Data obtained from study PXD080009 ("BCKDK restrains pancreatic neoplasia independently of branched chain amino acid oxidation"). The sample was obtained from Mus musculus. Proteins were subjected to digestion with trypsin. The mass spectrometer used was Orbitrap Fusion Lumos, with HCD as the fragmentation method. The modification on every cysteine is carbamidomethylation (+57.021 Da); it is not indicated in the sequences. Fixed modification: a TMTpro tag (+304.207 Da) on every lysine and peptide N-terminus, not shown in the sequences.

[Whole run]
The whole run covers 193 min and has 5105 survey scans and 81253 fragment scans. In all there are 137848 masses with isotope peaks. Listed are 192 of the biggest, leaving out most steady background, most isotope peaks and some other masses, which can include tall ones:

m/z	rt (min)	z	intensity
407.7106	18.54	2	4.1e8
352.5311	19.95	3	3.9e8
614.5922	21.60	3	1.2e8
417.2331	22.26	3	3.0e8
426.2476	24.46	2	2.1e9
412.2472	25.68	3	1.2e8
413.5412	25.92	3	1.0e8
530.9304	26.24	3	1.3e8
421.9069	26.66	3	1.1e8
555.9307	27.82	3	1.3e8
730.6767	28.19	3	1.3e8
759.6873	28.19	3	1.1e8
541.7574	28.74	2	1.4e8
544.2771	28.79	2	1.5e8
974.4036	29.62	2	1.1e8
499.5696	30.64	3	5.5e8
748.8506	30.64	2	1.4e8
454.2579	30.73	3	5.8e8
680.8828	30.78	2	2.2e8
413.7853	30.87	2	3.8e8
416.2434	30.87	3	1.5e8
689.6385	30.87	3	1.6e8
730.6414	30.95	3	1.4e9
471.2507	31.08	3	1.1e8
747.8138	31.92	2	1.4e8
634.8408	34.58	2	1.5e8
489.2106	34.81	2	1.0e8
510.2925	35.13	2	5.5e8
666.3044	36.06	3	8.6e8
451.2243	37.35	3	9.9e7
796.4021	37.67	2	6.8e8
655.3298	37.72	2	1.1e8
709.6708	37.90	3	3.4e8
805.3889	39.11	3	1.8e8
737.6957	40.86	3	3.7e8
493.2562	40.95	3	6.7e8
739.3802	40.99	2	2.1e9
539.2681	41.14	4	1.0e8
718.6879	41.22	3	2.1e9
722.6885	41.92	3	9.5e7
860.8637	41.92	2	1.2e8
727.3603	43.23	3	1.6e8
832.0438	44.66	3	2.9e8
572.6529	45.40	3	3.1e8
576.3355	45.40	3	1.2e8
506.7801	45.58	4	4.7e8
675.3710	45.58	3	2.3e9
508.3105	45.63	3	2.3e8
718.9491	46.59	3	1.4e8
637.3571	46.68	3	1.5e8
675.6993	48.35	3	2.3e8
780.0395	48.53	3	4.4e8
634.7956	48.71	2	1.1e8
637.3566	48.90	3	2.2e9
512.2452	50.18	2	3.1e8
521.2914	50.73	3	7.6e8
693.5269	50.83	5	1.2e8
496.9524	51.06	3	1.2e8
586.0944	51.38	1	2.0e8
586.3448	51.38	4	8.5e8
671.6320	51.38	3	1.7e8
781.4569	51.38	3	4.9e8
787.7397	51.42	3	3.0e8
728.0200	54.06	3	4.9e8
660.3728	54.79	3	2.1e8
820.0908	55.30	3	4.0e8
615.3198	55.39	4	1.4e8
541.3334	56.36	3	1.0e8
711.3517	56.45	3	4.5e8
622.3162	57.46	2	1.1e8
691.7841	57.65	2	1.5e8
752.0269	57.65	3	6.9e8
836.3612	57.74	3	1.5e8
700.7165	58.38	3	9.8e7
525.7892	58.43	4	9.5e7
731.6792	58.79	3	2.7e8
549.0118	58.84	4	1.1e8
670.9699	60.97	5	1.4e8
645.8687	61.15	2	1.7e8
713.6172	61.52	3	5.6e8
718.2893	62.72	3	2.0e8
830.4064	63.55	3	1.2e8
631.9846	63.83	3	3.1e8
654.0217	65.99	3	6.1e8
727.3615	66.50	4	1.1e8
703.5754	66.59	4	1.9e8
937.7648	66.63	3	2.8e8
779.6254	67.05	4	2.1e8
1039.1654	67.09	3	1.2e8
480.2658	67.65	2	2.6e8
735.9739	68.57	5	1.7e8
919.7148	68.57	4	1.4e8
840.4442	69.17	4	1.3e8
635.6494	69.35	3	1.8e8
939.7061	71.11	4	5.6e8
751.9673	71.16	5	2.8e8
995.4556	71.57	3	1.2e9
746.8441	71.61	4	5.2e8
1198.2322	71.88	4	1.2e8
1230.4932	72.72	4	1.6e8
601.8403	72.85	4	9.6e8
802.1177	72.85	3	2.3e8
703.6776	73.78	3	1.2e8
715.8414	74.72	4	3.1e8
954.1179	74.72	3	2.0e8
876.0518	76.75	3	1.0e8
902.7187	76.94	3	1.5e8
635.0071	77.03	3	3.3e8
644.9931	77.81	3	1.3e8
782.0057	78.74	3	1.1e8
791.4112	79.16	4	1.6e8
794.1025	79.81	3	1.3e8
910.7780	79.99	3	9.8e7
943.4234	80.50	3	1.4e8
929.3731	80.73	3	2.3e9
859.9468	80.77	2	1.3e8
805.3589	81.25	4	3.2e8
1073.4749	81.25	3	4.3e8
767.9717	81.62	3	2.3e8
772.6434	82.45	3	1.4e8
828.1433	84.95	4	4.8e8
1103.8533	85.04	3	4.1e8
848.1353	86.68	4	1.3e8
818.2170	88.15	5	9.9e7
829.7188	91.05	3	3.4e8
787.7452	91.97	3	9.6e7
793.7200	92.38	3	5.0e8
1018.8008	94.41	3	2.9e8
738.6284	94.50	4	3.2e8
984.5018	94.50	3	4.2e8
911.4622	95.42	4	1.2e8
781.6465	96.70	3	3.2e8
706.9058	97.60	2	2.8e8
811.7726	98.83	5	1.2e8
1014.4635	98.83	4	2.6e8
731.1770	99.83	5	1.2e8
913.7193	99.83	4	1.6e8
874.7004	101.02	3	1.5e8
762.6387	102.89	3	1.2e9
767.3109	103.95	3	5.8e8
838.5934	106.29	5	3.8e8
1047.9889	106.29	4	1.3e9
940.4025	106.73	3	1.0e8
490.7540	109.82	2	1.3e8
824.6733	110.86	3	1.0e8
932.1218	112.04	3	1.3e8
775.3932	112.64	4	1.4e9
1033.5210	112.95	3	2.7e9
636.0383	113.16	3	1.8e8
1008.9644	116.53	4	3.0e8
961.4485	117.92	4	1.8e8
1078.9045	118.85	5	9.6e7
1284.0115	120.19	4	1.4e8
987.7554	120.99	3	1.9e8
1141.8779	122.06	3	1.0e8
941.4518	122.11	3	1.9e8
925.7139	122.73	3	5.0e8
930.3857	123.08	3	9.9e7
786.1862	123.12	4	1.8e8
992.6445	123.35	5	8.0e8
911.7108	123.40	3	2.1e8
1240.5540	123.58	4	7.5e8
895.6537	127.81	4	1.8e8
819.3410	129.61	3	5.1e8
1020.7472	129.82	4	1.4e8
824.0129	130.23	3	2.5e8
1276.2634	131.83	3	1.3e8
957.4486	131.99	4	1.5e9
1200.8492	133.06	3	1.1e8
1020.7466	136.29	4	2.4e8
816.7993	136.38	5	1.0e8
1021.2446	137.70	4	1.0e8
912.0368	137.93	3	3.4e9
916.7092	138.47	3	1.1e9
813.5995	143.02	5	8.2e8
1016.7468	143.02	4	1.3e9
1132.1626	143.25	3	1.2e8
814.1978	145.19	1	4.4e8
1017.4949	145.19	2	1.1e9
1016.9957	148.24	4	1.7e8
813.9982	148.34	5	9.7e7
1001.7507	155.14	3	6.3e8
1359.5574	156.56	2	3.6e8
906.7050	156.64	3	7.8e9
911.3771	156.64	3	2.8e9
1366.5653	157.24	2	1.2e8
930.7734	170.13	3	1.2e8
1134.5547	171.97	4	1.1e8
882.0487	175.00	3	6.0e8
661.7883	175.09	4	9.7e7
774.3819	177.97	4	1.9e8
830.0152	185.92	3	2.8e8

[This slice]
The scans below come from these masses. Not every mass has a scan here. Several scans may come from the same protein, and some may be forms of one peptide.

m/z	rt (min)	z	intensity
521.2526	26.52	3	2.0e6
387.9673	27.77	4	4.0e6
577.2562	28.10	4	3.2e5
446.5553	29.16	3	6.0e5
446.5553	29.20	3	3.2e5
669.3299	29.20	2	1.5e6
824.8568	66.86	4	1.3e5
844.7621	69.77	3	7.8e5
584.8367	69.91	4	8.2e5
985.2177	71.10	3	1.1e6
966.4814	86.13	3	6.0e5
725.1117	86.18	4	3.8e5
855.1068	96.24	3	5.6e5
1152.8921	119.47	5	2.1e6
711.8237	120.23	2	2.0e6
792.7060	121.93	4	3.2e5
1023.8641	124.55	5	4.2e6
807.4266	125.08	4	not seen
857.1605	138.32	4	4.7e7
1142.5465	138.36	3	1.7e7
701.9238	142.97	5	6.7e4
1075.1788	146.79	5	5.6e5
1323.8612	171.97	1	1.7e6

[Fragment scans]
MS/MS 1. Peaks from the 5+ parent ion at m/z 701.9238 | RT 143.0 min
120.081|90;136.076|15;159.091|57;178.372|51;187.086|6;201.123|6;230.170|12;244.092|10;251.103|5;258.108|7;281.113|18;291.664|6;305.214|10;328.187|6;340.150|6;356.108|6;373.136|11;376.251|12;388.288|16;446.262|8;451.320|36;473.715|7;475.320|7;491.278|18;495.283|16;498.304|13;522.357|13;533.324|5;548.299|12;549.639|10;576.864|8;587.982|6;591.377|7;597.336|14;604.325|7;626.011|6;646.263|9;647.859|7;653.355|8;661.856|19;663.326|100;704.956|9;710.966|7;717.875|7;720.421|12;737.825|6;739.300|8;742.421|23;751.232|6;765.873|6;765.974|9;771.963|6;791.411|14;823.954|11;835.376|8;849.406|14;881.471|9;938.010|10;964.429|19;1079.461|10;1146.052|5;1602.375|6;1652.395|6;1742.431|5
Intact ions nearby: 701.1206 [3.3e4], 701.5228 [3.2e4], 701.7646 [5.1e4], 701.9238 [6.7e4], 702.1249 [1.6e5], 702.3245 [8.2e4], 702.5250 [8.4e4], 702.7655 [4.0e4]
Assignments: 663.326 [b4+]; 120.081 [immonium F]; 159.091 [immonium W]; 451.320 [y1+]; 964.429 [b6+]; 491.278 [b2+]; 136.076 [immonium Y]; 791.411 [y8-H3PO4++]; 849.406 [b5+]; 522.357 [y2+]; 548.299 [b3+]; 720.421 [y4-H3PO4+]; 376.251 [b1+]; 373.136 [DQE internal]; 305.214 [whole tag]; 244.092 [DQ internal]; 1079.461 [b7+]; 576.864 [y5-H3PO4++]; 717.875 [y7-H3PO4++]; 591.377 [y3-H3PO4+]; 258.108 [QE internal]; 328.187 [VLD internal]
Possible sequences:
1) ADGDWDDQEVLDYFS(+79.97)DKES(+79.97)AK: confident, 99%
Protein: Bcl-2-associated transcription factor 1 (Bclaf1, Q8K019)

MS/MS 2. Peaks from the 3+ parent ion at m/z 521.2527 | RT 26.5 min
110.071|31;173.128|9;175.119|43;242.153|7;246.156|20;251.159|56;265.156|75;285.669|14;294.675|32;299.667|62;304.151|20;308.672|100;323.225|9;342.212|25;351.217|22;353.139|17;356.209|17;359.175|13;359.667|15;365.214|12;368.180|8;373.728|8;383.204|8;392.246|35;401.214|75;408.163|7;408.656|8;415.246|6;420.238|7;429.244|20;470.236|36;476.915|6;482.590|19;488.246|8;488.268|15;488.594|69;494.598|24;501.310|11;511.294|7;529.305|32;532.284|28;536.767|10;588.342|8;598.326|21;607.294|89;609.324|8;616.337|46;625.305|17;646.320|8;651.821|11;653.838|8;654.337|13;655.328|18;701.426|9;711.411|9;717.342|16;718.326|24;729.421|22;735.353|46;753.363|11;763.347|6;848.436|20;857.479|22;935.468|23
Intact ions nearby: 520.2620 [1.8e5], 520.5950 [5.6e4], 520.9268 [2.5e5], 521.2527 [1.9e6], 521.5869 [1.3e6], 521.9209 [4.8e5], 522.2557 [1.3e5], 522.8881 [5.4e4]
Assignments: 308.672 [b3++]; 607.294 [y5-H3PO4+]; 401.214 [y3+]; 265.156 [b2++]; 488.594 [parent-H3PO4+++]; 299.667 [b3-H2O++]; 616.337 [b3+]; 735.353 [y6-H3PO4+]; 175.119 [y1+]; 470.236 [y4-H3PO4+]; 392.246 [b1+]; 529.305 [b2+]; 110.071 [immonium H]; 532.284 [b7-H3PO4++]; 935.468 [y8-H3PO4+]; 857.479 [b5+]; 729.421 [b4+]; 598.326 [b3-H2O+]; 848.436 [y7-H3PO4+]; 429.244 [b5++]; 304.151 [y5-H3PO4++]; 356.209 [b4-H2O++]; 353.139 [y5++]; 365.214 [b4++]; 501.310 [a2+]; 536.767 [y9-H3PO4++]; 701.426 [a4+]; 711.411 [b4-H2O+]; 588.342 [a3+]; 408.656 [y6-NH3++]; 368.180 [y6-H3PO4++]; 383.204 [y3-H2O+]; 511.294 [b2-H2O+]; 408.163 [y6-H2O++]; 420.238 [b5-H2O++]
Possible sequences:
1) SHSIQHS(+79.97)PER: confident, 99%
Protein: Bcl-2-associated transcription factor 1 (Bclaf1, Q8K019)

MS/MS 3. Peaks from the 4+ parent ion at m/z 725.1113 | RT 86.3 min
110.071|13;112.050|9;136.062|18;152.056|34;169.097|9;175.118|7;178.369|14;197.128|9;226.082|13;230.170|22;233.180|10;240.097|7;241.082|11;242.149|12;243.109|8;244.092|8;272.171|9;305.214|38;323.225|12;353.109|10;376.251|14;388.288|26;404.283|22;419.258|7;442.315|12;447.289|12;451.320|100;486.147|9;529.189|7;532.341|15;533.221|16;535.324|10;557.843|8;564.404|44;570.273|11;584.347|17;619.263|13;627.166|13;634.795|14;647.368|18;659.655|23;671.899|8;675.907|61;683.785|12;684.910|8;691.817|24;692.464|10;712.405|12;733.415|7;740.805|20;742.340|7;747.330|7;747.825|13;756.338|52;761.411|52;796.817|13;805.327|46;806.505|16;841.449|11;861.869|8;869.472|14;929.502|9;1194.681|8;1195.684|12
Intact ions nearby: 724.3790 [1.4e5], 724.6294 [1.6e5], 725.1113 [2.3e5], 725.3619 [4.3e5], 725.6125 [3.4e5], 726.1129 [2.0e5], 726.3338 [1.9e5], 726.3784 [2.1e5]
Assignments: 451.320 [y1+]; 756.338 [b11-H3PO4++]; 805.327 [b11++]; 564.404 [y2+]; 305.214 [whole tag]; 691.817 [b10-H3PO4++]; 740.805 [b10++]; 584.347 [b3+]; 806.505 [y4+]; 634.795 [b9-H3PO4++]; 376.251 [b1+]; 796.817 [b11-NH3++]; 226.082 [NE-H2O internal]; 619.263 [b8++]; 110.071 [immonium H]; 447.289 [b2+]; 683.785 [b9++]; 712.405 [b4+]; 242.149 [IQ internal]; 841.449 [b5+]; 570.273 [b8-H3PO4++]; 692.464 [y3+]; 243.109 [QN internal]; 861.869 [b12++]; 244.092 [NE internal]
Possible sequences:
1) AAHQES(+79.97)DNENEIQIQNQLK: confident, 99%
Protein: Zinc finger MYM-type protein 4 (Zmym4, A2A791)

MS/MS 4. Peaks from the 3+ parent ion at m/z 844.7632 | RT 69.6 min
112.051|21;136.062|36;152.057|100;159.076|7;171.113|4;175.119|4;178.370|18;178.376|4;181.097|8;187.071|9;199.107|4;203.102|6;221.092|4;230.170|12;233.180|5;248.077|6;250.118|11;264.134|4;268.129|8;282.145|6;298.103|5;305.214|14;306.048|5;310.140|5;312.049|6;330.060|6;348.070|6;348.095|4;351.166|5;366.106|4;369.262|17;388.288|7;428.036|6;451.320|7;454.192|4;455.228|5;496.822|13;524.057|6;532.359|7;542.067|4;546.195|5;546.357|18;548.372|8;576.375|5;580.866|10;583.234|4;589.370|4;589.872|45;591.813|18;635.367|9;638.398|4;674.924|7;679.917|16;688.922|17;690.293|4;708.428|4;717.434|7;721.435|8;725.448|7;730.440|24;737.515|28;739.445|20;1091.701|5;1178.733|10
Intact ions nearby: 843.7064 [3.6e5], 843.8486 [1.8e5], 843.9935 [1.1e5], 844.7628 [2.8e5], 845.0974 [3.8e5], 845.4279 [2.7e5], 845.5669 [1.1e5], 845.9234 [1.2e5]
Assignments: 589.872 [b6++]; 737.515 [b1+]; 730.440 [b9-H2O++]; 739.445 [b9++]; 546.357 [b5++]; 369.262 [b1++]; 688.922 [b8++]; 679.917 [b8-H2O++]; 305.214 [whole tag]; 496.822 [b4++]; 1178.733 [b6+]; 580.866 [b6-H2O++]; 159.076 [y2-H2O+]; 1091.701 [b5+]; 638.398 [b7++]; 690.293 [y7+]; 348.095 [PTS(+79.97)-H2O internal]; 366.106 [PTS(+79.97) internal]
Possible sequences:
1) KPASVSPTTPTS(+79.97)PTEGEAS: possible, 60%
2) KPASVSPTT(+79.97)PTSPTEGEAS: unlikely, 15%
3) KPASVSPTTPT(+79.97)SPTEGEAS: unlikely, 5%
4) other: unlikely, 20%
Localization is not certain.
Protein: Cytoplasmic dynein 1 light intermediate chain 1 (Dync1li1, Q8R1Q8)

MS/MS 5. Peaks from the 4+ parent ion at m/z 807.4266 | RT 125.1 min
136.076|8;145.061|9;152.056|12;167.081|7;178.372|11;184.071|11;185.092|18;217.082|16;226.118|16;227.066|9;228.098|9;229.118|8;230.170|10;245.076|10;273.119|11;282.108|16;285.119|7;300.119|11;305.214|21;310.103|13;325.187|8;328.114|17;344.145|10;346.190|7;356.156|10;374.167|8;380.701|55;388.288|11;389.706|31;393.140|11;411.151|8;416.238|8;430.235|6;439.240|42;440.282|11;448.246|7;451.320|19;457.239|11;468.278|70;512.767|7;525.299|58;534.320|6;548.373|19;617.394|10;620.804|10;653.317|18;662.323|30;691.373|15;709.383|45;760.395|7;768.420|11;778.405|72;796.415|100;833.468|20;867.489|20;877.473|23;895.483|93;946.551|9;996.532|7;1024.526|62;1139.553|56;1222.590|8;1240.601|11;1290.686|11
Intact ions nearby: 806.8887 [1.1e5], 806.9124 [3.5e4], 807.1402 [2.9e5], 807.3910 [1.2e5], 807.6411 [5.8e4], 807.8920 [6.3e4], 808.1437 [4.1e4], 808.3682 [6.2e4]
Assignments: 1024.526 [y16-NH3++]; 305.214 [whole tag]; 833.468 [b5+]; 548.373 [y2+]; 451.320 [y1+]; 1290.686 [b9+]; 457.239 [y5++]; 617.394 [y3-H3PO4+]; 946.551 [b6+]
Possible sequences:
1) LTQADISEQPAMTTVVPQVPTS(+79.97)PK: likely, 80%
2) other: unlikely, 20%
Protein: Ras association (RalGDS/AF-6) and pleckstrin homology domains 1 (Raph1, F2Z3U3), if the peptide is right

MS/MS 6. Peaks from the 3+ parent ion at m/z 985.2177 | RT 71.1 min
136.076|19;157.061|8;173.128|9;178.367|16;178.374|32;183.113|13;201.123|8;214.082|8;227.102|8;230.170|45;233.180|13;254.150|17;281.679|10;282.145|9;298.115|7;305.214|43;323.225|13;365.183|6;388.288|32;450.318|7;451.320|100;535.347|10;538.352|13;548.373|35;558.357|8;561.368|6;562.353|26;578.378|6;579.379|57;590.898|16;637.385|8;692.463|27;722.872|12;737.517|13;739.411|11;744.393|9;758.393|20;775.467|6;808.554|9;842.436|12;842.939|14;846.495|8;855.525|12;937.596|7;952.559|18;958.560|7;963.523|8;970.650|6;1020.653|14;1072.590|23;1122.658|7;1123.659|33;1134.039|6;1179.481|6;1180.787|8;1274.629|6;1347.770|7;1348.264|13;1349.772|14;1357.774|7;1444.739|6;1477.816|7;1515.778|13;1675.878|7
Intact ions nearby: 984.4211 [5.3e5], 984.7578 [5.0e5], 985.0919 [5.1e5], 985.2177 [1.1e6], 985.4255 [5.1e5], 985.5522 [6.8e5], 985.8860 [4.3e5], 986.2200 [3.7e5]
Assignments: 451.320 [y1+]; 305.214 [whole tag]; 1123.659 [b5+]; 952.559 [parent-H3PO4+++]; 590.898 [y5++]; 538.352 [y2+]; 737.517 [b1+]; 739.411 [b8++]; 808.554 [b2+]; 1180.787 [y5+]; 1675.878 [b10-H3PO4+]; 937.596 [b3+]; 1477.816 [b8+]; 970.650 [y3+]
Possible sequences:
1) KAEGEPQEES(+79.97)PLKSK: confident, 99%
Protein: Bcl-2-associated transcription factor 1 (Bclaf1, Q8K019)

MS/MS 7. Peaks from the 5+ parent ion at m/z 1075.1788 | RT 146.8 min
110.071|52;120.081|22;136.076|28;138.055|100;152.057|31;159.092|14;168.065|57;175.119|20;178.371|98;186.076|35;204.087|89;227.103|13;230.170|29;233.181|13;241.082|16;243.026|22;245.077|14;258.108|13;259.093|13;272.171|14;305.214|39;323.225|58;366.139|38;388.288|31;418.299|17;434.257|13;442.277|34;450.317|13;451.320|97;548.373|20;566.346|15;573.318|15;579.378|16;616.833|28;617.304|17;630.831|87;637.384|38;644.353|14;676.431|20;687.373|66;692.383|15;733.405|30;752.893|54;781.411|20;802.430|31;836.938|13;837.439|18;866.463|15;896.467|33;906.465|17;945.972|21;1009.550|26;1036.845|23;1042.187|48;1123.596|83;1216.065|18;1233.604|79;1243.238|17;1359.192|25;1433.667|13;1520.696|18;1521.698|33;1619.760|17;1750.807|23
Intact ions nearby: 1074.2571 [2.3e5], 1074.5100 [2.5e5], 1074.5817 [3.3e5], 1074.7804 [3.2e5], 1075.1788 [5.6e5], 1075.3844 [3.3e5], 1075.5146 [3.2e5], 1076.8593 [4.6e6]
Assignments: no assignments
Possible sequences: no reliable match

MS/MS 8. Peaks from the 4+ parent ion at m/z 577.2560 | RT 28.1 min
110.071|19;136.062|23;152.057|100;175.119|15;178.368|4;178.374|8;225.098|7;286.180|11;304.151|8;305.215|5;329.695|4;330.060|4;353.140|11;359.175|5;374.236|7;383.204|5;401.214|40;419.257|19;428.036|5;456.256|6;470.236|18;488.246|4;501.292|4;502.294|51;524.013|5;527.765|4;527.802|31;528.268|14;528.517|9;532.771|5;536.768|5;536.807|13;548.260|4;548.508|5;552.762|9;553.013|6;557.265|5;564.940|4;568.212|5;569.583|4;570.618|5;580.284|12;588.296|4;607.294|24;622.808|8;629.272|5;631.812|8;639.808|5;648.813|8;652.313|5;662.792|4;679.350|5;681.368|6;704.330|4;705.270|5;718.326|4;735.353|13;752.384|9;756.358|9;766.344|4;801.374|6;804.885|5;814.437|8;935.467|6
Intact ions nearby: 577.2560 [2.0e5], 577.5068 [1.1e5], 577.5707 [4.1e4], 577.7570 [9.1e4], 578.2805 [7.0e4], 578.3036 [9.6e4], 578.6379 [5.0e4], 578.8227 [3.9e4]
Relative to scan 2, the neutral mass is about 744.26 Da heavier. Recurring here: that scan's y1+, y3+ and y5++. Moved by the same mass, divided by the ion's charge: scan 2's b5++ to 801.374 (b11++ here).
Assignments: 502.294 [b2-H3PO4+]; 401.214 [y3+]; 607.294 [y5-H3PO4+]; 419.257 [b1+]; 110.071 [immonium H]; 470.236 [y4-H3PO4+]; 175.119 [y1+]; 735.353 [y6-H3PO4+]; 580.284 [y10-H3PO4++]; 353.140 [y5++]; 756.358 [y13-H3PO4++]; 752.384 [b11-H3PO4++]; 552.762 [parent-H3PO4++++]; 814.437 [b5-H3PO4+]; 648.813 [y11-H3PO4++]; 304.151 [y5-H3PO4++]; 631.812 [b9-H3PO4++]; 225.098 [HS internal]; 935.467 [y8-H3PO4+]; 553.013 [parent-H3PO4++++ M+1]; 801.374 [b11++]; 305.215 [whole tag]; 383.204 [y3-H2O+]; 705.270 [y5+]; 804.885 [y14-H3PO4++]; 629.272 [y10++]; 568.212 [y4+]; 536.768 [y9-H3PO4++]; 588.296 [b8-H3PO4++]; 766.344 [b4-H2O+]; 569.583 [y14+++]
Possible sequences:
1) NT(+79.97)PSQHSHSIQHS(+79.97)PER: confident, 99%
Protein: Bcl-2-associated transcription factor 1 (Bclaf1, Q8K019)

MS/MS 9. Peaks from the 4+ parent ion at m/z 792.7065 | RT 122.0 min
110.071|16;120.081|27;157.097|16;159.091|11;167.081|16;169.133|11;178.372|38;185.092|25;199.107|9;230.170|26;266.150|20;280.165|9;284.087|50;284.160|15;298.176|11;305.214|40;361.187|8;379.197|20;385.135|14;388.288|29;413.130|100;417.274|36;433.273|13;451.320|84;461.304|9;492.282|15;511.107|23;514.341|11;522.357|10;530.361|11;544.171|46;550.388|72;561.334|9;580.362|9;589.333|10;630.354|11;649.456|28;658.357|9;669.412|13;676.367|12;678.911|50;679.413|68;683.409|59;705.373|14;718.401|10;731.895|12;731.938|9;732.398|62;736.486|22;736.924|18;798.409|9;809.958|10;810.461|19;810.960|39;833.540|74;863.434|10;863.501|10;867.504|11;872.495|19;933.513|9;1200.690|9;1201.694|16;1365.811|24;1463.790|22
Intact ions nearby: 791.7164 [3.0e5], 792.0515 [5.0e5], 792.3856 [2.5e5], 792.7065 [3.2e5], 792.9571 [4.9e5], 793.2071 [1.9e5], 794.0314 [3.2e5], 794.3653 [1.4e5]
Assignments: 451.320 [y1+]; 833.540 [y5+]; 550.388 [y2+]; 732.398 [b7++]; 683.409 [b7-H3PO4++]; 305.214 [whole tag]; 417.274 [y5++]; 649.456 [y3+]; 120.081 [immonium F]; 1365.811 [b7-H3PO4+]; 1463.790 [b7+]; 736.486 [y4+]; 266.150 [SPV-H2O internal]; 379.197 [PPPS internal]; 284.160 [SPV internal]; 492.282 [PPSPL internal]; 433.273 [b1+]; 298.176 [SPL internal]; 630.354 [b3-H3PO4+]; 589.333 [PPPSPL internal]; 561.334 [b2+]; 731.938 [b8-H3PO4++]; 933.513 [b6-H3PO4+]; 280.165 [SPL-H2O internal]
Possible sequences:
1) QQS(+79.97)FGVKPPPSPLSPVPSVVK: confident, 99%
Protein: Ras association (RalGDS/AF-6) and pleckstrin homology domains 1 (Raph1, F2Z3U3)

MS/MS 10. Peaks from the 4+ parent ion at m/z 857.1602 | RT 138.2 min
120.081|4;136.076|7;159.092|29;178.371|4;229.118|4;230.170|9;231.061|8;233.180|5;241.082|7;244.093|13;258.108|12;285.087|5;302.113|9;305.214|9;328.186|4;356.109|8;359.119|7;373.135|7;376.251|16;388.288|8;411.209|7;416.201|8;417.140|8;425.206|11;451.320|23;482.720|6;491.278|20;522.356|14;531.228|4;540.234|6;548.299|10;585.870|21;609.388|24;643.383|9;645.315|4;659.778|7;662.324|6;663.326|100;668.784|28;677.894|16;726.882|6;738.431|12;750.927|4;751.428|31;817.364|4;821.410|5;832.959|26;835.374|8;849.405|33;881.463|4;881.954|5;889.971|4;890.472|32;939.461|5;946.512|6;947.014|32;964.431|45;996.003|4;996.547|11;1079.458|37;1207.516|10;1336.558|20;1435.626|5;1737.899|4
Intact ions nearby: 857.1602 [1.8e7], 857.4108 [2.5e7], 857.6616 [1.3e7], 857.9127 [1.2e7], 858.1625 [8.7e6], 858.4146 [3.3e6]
Compared with scan 1, the neutral mass is about 79.97 Da lighter. Recurring here: scan 1's b2+, b3+, b4+, b5+, b6+, b7+, y1+ and y2+.
Assignments: 663.326 [b4+]; 964.431 [b6+]; 1079.458 [b7+]; 849.405 [b5+]; 890.472 [y10-H3PO4++]; 947.014 [y11-H3PO4++]; 751.428 [y8-H3PO4++]; 159.092 [immonium W]; 832.959 [y9-H3PO4++]; 609.388 [y3+]; 451.320 [y1+]; 585.870 [y5++]; 491.278 [b2+]; 1336.558 [b9+]; 376.251 [b1+]; 677.894 [y7-H3PO4++]; 522.356 [y2+]; 244.093 [DQ internal]; 258.108 [QE internal]; 738.431 [y4+]; 996.547 [y12-H3PO4++]; 1207.516 [b8+]; 548.299 [b3+]; 302.113 [DW internal]; 643.383 [y6++]; 305.214 [whole tag]; 231.061 [DD internal]; 417.140 [DWD internal]; 359.119 [DDQ internal]; 136.076 [immonium Y]; 373.135 [DQE internal]; 726.882 [y7++]; 1435.626 [b10+]; 881.954 [y9++]; 821.410 [y15+++]; 939.461 [y10++]; 229.118 [EV internal]; 645.315 [b4-H2O+]; 328.186 [VLD internal]; 120.081 [immonium F]; 996.003 [y11++]
Possible sequences:
1) ADGDWDDQEVLDYFS(+79.97)DKESAK: confident, 99%
Protein: Bcl-2-associated transcription factor 1 (Bclaf1, Q8K019)

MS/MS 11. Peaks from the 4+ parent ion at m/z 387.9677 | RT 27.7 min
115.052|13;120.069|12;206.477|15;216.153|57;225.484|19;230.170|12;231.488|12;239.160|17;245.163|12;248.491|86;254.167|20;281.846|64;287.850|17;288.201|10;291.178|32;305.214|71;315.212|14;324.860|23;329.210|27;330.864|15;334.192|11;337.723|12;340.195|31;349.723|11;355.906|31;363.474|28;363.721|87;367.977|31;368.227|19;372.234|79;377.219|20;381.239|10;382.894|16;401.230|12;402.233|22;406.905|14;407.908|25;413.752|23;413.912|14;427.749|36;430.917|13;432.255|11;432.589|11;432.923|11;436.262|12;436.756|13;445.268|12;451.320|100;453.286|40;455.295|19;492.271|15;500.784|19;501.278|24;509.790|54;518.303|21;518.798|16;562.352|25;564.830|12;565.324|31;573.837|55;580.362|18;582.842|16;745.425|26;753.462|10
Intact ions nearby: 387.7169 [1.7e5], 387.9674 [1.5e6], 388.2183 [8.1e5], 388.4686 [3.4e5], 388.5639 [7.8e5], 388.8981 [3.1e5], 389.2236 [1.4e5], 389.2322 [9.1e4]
Assignments: 451.320 [y1+]; 372.234 [b4-H3PO4++]; 305.214 [whole tag]; 363.474 [parent-H3PO4++++]; 329.210 [b3-NH3++]; 562.352 [y2-H2O+]; 225.484 [b3+++]; 500.784 [b6-H3PO4++]; 580.362 [y2+]; 206.477 [b2+++]; 436.262 [b5-H3PO4++]; 337.723 [b3++]
Possible sequences:
1) RRGS(+79.97)QEK: likely, 75%
2) other: unlikely, 25%
Protein: Bcl-2-associated transcription factor 1 (Bclaf1, Q8K019), if the peptide is right

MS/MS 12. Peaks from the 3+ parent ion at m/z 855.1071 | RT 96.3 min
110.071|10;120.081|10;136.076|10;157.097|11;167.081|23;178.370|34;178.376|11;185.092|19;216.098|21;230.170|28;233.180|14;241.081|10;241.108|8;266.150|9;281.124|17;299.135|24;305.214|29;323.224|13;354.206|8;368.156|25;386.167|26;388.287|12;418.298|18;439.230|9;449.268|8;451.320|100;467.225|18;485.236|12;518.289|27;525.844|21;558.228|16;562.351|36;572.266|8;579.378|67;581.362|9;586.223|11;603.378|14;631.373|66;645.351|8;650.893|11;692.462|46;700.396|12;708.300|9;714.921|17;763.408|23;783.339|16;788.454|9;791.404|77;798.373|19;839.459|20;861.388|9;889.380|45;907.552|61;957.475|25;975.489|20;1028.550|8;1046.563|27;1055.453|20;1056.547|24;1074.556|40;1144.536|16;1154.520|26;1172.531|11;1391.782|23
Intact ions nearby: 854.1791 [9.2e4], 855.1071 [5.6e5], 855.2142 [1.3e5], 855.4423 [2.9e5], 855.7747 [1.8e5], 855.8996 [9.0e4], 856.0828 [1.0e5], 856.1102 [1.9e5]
Assignments: 451.320 [y1+]; 791.404 [b5-H3PO4+]; 579.378 [y2+]; 631.373 [b4-H3PO4+]; 907.552 [y5+]; 692.462 [y3+]; 889.380 [b5+]; 1074.556 [b8-H3PO4+]; 562.351 [y2-NH3+]; 305.214 [whole tag]; 518.289 [b3-H3PO4+]; 386.167 [PSNS internal]; 1154.520 [b8-H2O+]; 299.135 [PSN internal]; 1391.782 [y10+]; 167.081 [PS-H2O internal]; 216.098 [SQ internal]; 1055.453 [b7-H2O+]; 975.489 [b7-H3PO4+]; 185.092 [PS internal]; 281.124 [PSN-H2O internal]; 1144.536 [a8+]; 485.236 [PSNSV internal]; 157.097 [PS-CO internal]; 1172.531 [b8+]; 861.388 [a5+]; 572.266 [PSNSVS internal]; 449.268 [b2+]
Possible sequences:
1) SGS(+79.97)LCPSVPSNSVSQLQK: confident, 98%
Protein: Villin-like protein (Vill, Q91YD6)

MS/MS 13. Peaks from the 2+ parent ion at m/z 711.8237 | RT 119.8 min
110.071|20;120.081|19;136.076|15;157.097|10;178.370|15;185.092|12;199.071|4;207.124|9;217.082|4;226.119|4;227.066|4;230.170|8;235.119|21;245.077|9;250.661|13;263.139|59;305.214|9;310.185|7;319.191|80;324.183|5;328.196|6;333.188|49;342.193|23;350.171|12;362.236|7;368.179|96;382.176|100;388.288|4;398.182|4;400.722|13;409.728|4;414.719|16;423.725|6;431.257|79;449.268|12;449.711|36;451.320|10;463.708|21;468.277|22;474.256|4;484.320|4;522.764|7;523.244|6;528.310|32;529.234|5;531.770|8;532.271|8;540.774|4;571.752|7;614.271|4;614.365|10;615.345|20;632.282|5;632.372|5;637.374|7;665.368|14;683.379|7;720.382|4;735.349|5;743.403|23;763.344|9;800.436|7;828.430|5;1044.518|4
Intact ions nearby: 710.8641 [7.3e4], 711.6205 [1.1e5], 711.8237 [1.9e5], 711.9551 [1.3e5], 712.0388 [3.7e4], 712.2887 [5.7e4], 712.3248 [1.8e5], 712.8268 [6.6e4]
Assignments: 382.176 [b4++]; 431.257 [b2-H3PO4+]; 263.139 [y2+]; 333.188 [b4-H3PO4++]; 528.310 [b3-H3PO4+]; 463.708 [b5++]; 235.119 [PH internal]; 110.071 [immonium H]; 120.081 [immonium F]; 414.719 [b5-H3PO4++]; 136.076 [immonium Y]; 665.368 [b4-H3PO4+]; 350.171 [y3+]; 185.092 [SP internal]; 157.097 [SP-CO internal]; 207.124 [PH-CO internal]; 305.214 [whole tag]; 763.344 [b4+]; 532.271 [b7-H3PO4++ M+1]; 531.770 [b7-H3PO4++]; 362.236 [b1+]; 571.752 [b7-H2O++]; 529.234 [b2+]; 735.349 [a4+]; 632.282 [PHYFS internal]; 828.430 [b5-H3PO4+]; 398.182 [PHY internal]
Possible sequences:
1) GS(+79.97)PHYFSPF: confident, 99%
Protein: Serine/arginine-rich splicing factor 9 (Srsf9, Q9D0B0)

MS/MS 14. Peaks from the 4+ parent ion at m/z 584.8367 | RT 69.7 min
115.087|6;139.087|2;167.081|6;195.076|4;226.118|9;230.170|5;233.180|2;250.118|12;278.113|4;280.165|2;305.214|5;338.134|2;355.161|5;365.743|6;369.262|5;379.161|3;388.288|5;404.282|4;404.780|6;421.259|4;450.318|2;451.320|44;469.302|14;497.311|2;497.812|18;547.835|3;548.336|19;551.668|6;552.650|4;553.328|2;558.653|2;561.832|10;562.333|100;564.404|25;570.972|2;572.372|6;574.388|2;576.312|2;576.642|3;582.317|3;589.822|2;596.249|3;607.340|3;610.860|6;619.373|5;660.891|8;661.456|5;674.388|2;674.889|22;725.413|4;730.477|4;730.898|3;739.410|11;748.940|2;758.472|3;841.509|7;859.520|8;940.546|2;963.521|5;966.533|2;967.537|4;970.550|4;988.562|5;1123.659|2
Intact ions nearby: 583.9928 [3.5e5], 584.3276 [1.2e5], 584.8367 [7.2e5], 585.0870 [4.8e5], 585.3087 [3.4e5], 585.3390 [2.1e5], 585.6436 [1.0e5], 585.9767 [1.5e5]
Relative to scan 6, this peptide measures about 617.31 Da lighter. The peaks in common include that scan's b5+, b8++ and y1+.
Assignments: 562.333 [b5++]; 451.320 [y1+]; 564.404 [y2+]; 674.889 [b7++]; 497.812 [b4++]; 469.302 [b3++]; 739.410 [b8++]; 226.118 [PQ internal]; 859.520 [y5+]; 841.509 [y5-H2O+]; 610.860 [b6++]; 404.780 [b2++]; 365.743 [y4++]; 167.081 [S(-18.01)P internal]; 661.456 [y3+]; 305.214 [whole tag]; 369.262 [b1++]; 988.562 [y6+]; 355.161 [EPQ internal]; 730.477 [y4+]; 970.550 [y6-H2O+]; 421.259 [y5-H2O++]; 730.898 [b8-NH3++]; 607.340 [y8++]; 553.328 [b5-H2O++]; 139.087 [S(-18.01)P-CO internal]; 1123.659 [b5+]; 280.165 [S(-18.01)PL internal]
Possible sequences:
1) KAEGEPQEES(-18.01)PLK: probable, 90%
Protein: Bcl-2-associated transcription factor 1 (Bclaf1, Q8K019)

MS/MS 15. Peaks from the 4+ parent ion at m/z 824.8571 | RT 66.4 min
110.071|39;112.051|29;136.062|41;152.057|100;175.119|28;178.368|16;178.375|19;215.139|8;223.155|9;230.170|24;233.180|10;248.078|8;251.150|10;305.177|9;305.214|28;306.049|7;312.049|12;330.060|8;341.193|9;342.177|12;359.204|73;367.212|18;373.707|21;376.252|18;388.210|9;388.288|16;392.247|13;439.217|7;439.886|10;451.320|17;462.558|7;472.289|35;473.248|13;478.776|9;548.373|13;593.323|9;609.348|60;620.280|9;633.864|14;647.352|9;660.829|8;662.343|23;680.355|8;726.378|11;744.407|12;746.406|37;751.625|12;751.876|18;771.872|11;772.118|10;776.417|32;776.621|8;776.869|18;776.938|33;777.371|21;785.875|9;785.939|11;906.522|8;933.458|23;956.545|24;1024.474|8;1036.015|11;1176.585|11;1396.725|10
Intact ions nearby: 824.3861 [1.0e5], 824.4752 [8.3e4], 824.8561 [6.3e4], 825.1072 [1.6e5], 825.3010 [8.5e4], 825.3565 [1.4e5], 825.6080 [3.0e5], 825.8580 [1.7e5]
Assignments: 359.204 [y3+]; 609.348 [y5+]; 110.071 [immonium H]; 746.406 [y6+]; 472.289 [y4+]; 305.214 [whole tag]; 175.119 [y1+]; 956.545 [y8+]; 933.458 [b8-NH3+]; 662.343 [b5-H2O+]; 373.707 [y6++]; 392.247 [b1+]; 342.177 [y3-NH3+]; 726.378 [y13-H3PO4++]; 478.776 [y8++]; 341.193 [y3-H2O+]; 593.323 [b4+]; 305.177 [y5++]; 388.210 [IHH internal]; 680.355 [b5+]
Possible sequences:
1) SGSGSVGNGS(+79.97)SRYS(+79.97)PSQNS(+79.97)PIHHIPSR: unlikely, 25%
2) SGSGSVGNGSS(+79.97)RYS(+79.97)PSQNS(+79.97)PIHHIPSR: unlikely, 20%
3) SGSGSVGNGSSRY(+79.97)S(+79.97)PSQNS(+79.97)PIHHIPSR: unlikely, 10%
4) SGSGSVGNGS(+79.97)S(+79.97)RYSPSQNS(+79.97)PIHHIPSR: unlikely, 10%
5) other: unlikely, 35%
Localization is not certain.
Protein: Bcl-2-associated transcription factor 1 (Bclaf1, Q8K019), if the peptide is right

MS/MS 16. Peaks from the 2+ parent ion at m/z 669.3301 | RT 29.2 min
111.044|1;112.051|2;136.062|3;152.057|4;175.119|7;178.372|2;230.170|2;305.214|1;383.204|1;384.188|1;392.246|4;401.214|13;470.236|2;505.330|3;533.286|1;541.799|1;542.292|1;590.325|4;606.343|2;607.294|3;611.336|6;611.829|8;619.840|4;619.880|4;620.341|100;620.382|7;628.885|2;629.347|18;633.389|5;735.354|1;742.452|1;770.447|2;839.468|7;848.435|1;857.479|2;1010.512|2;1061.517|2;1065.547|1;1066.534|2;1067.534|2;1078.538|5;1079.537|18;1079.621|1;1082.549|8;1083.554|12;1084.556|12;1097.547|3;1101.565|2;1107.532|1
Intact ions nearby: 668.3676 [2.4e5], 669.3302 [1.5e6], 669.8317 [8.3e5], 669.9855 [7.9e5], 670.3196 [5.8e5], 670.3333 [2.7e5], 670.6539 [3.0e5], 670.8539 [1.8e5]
Compared with scan 2, this peptide measures about 224.09 Da lighter. Recurring here: scan 2's b1+, y1+ and y3+. Shifted by that mass: scan 2's b4+ to 505.330 (b2+ here), b5+ to 633.389 (b3+ here).
Assignments: 620.341 [parent-H3PO4++]; 401.214 [y3+]; 839.468 [b5-H3PO4+]; 175.119 [y1+]; 633.389 [b3+]; 392.246 [b1+]; 505.330 [b2+]; 607.294 [y5-H3PO4+]; 470.236 [y4-H3PO4+]; 770.447 [b4+]; 384.188 [y3-NH3+]; 533.286 [b7-H3PO4++]; 305.214 [whole tag]; 848.435 [y7-H3PO4+]; 742.452 [a4+]; 383.204 [y3-H2O+]; 735.354 [y6-H3PO4+]
Possible sequences:
1) SIQHS(+79.97)PER: confident, 99%
Protein: Bcl-2-associated transcription factor 1 (Bclaf1, Q8K019)

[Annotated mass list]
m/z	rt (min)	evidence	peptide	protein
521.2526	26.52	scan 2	SHSIQHS(+79.97)PER	Bclaf1
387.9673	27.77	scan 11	RRGS(+79.97)QEK (uncertain)	Bclaf1, if the peptide is right
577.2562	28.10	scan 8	NT(+79.97)PSQHSHSIQHS(+79.97)PER	Bclaf1
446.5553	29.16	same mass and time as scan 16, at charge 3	SIQHS(+79.97)PER	Bclaf1
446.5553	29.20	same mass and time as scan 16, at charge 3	SIQHS(+79.97)PER	Bclaf1
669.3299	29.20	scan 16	SIQHS(+79.97)PER	Bclaf1
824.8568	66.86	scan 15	SGSGSVGNGS(+79.97)SRYS(+79.97)PSQNS(+79.97)PIHHIPSR (only a guess)	Bclaf1, if the peptide is right
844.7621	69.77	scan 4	KPASVSPTTPTS(+79.97)PTEGEAS (site uncertain)	Dync1li1
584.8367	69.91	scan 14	KAEGEPQEES(-18.01)PLK	Bclaf1
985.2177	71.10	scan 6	KAEGEPQEES(+79.97)PLKSK	Bclaf1
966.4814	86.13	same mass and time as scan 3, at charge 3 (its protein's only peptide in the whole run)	AAHQES(+79.97)DNENEIQIQNQLK	Zmym4 (rests on one peptide)
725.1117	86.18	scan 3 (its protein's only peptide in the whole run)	AAHQES(+79.97)DNENEIQIQNQLK	Zmym4 (rests on one peptide)
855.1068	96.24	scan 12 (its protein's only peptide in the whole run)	SGS(+79.97)LCPSVPSNSVSQLQK	Vill (rests on one peptide)
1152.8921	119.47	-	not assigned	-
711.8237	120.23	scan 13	GS(+79.97)PHYFSPF	Srsf9
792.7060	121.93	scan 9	QQS(+79.97)FGVKPPPSPLSPVPSVVK	Raph1
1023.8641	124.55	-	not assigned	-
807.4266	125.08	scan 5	LTQADISEQPAMTTVVPQVPTS(+79.97)PK (uncertain)	Raph1, if the peptide is right
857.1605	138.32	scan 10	ADGDWDDQEVLDYFS(+79.97)DKESAK	Bclaf1
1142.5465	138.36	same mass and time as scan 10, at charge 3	ADGDWDDQEVLDYFS(+79.97)DKESAK	Bclaf1
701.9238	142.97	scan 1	ADGDWDDQEVLDYFS(+79.97)DKES(+79.97)AK	Bclaf1
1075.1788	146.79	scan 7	not assigned	-
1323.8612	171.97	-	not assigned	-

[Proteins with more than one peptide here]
- Scans 1, 2, 6, 8, 10, 14 and 16: 6 peptides of Bcl-2-associated transcription factor 1 (Bclaf1, Q8K019). These scans cover residues 168-182, 255-270 and 369-389 of its 919 residues. Scans 11 and 15 may belong here too.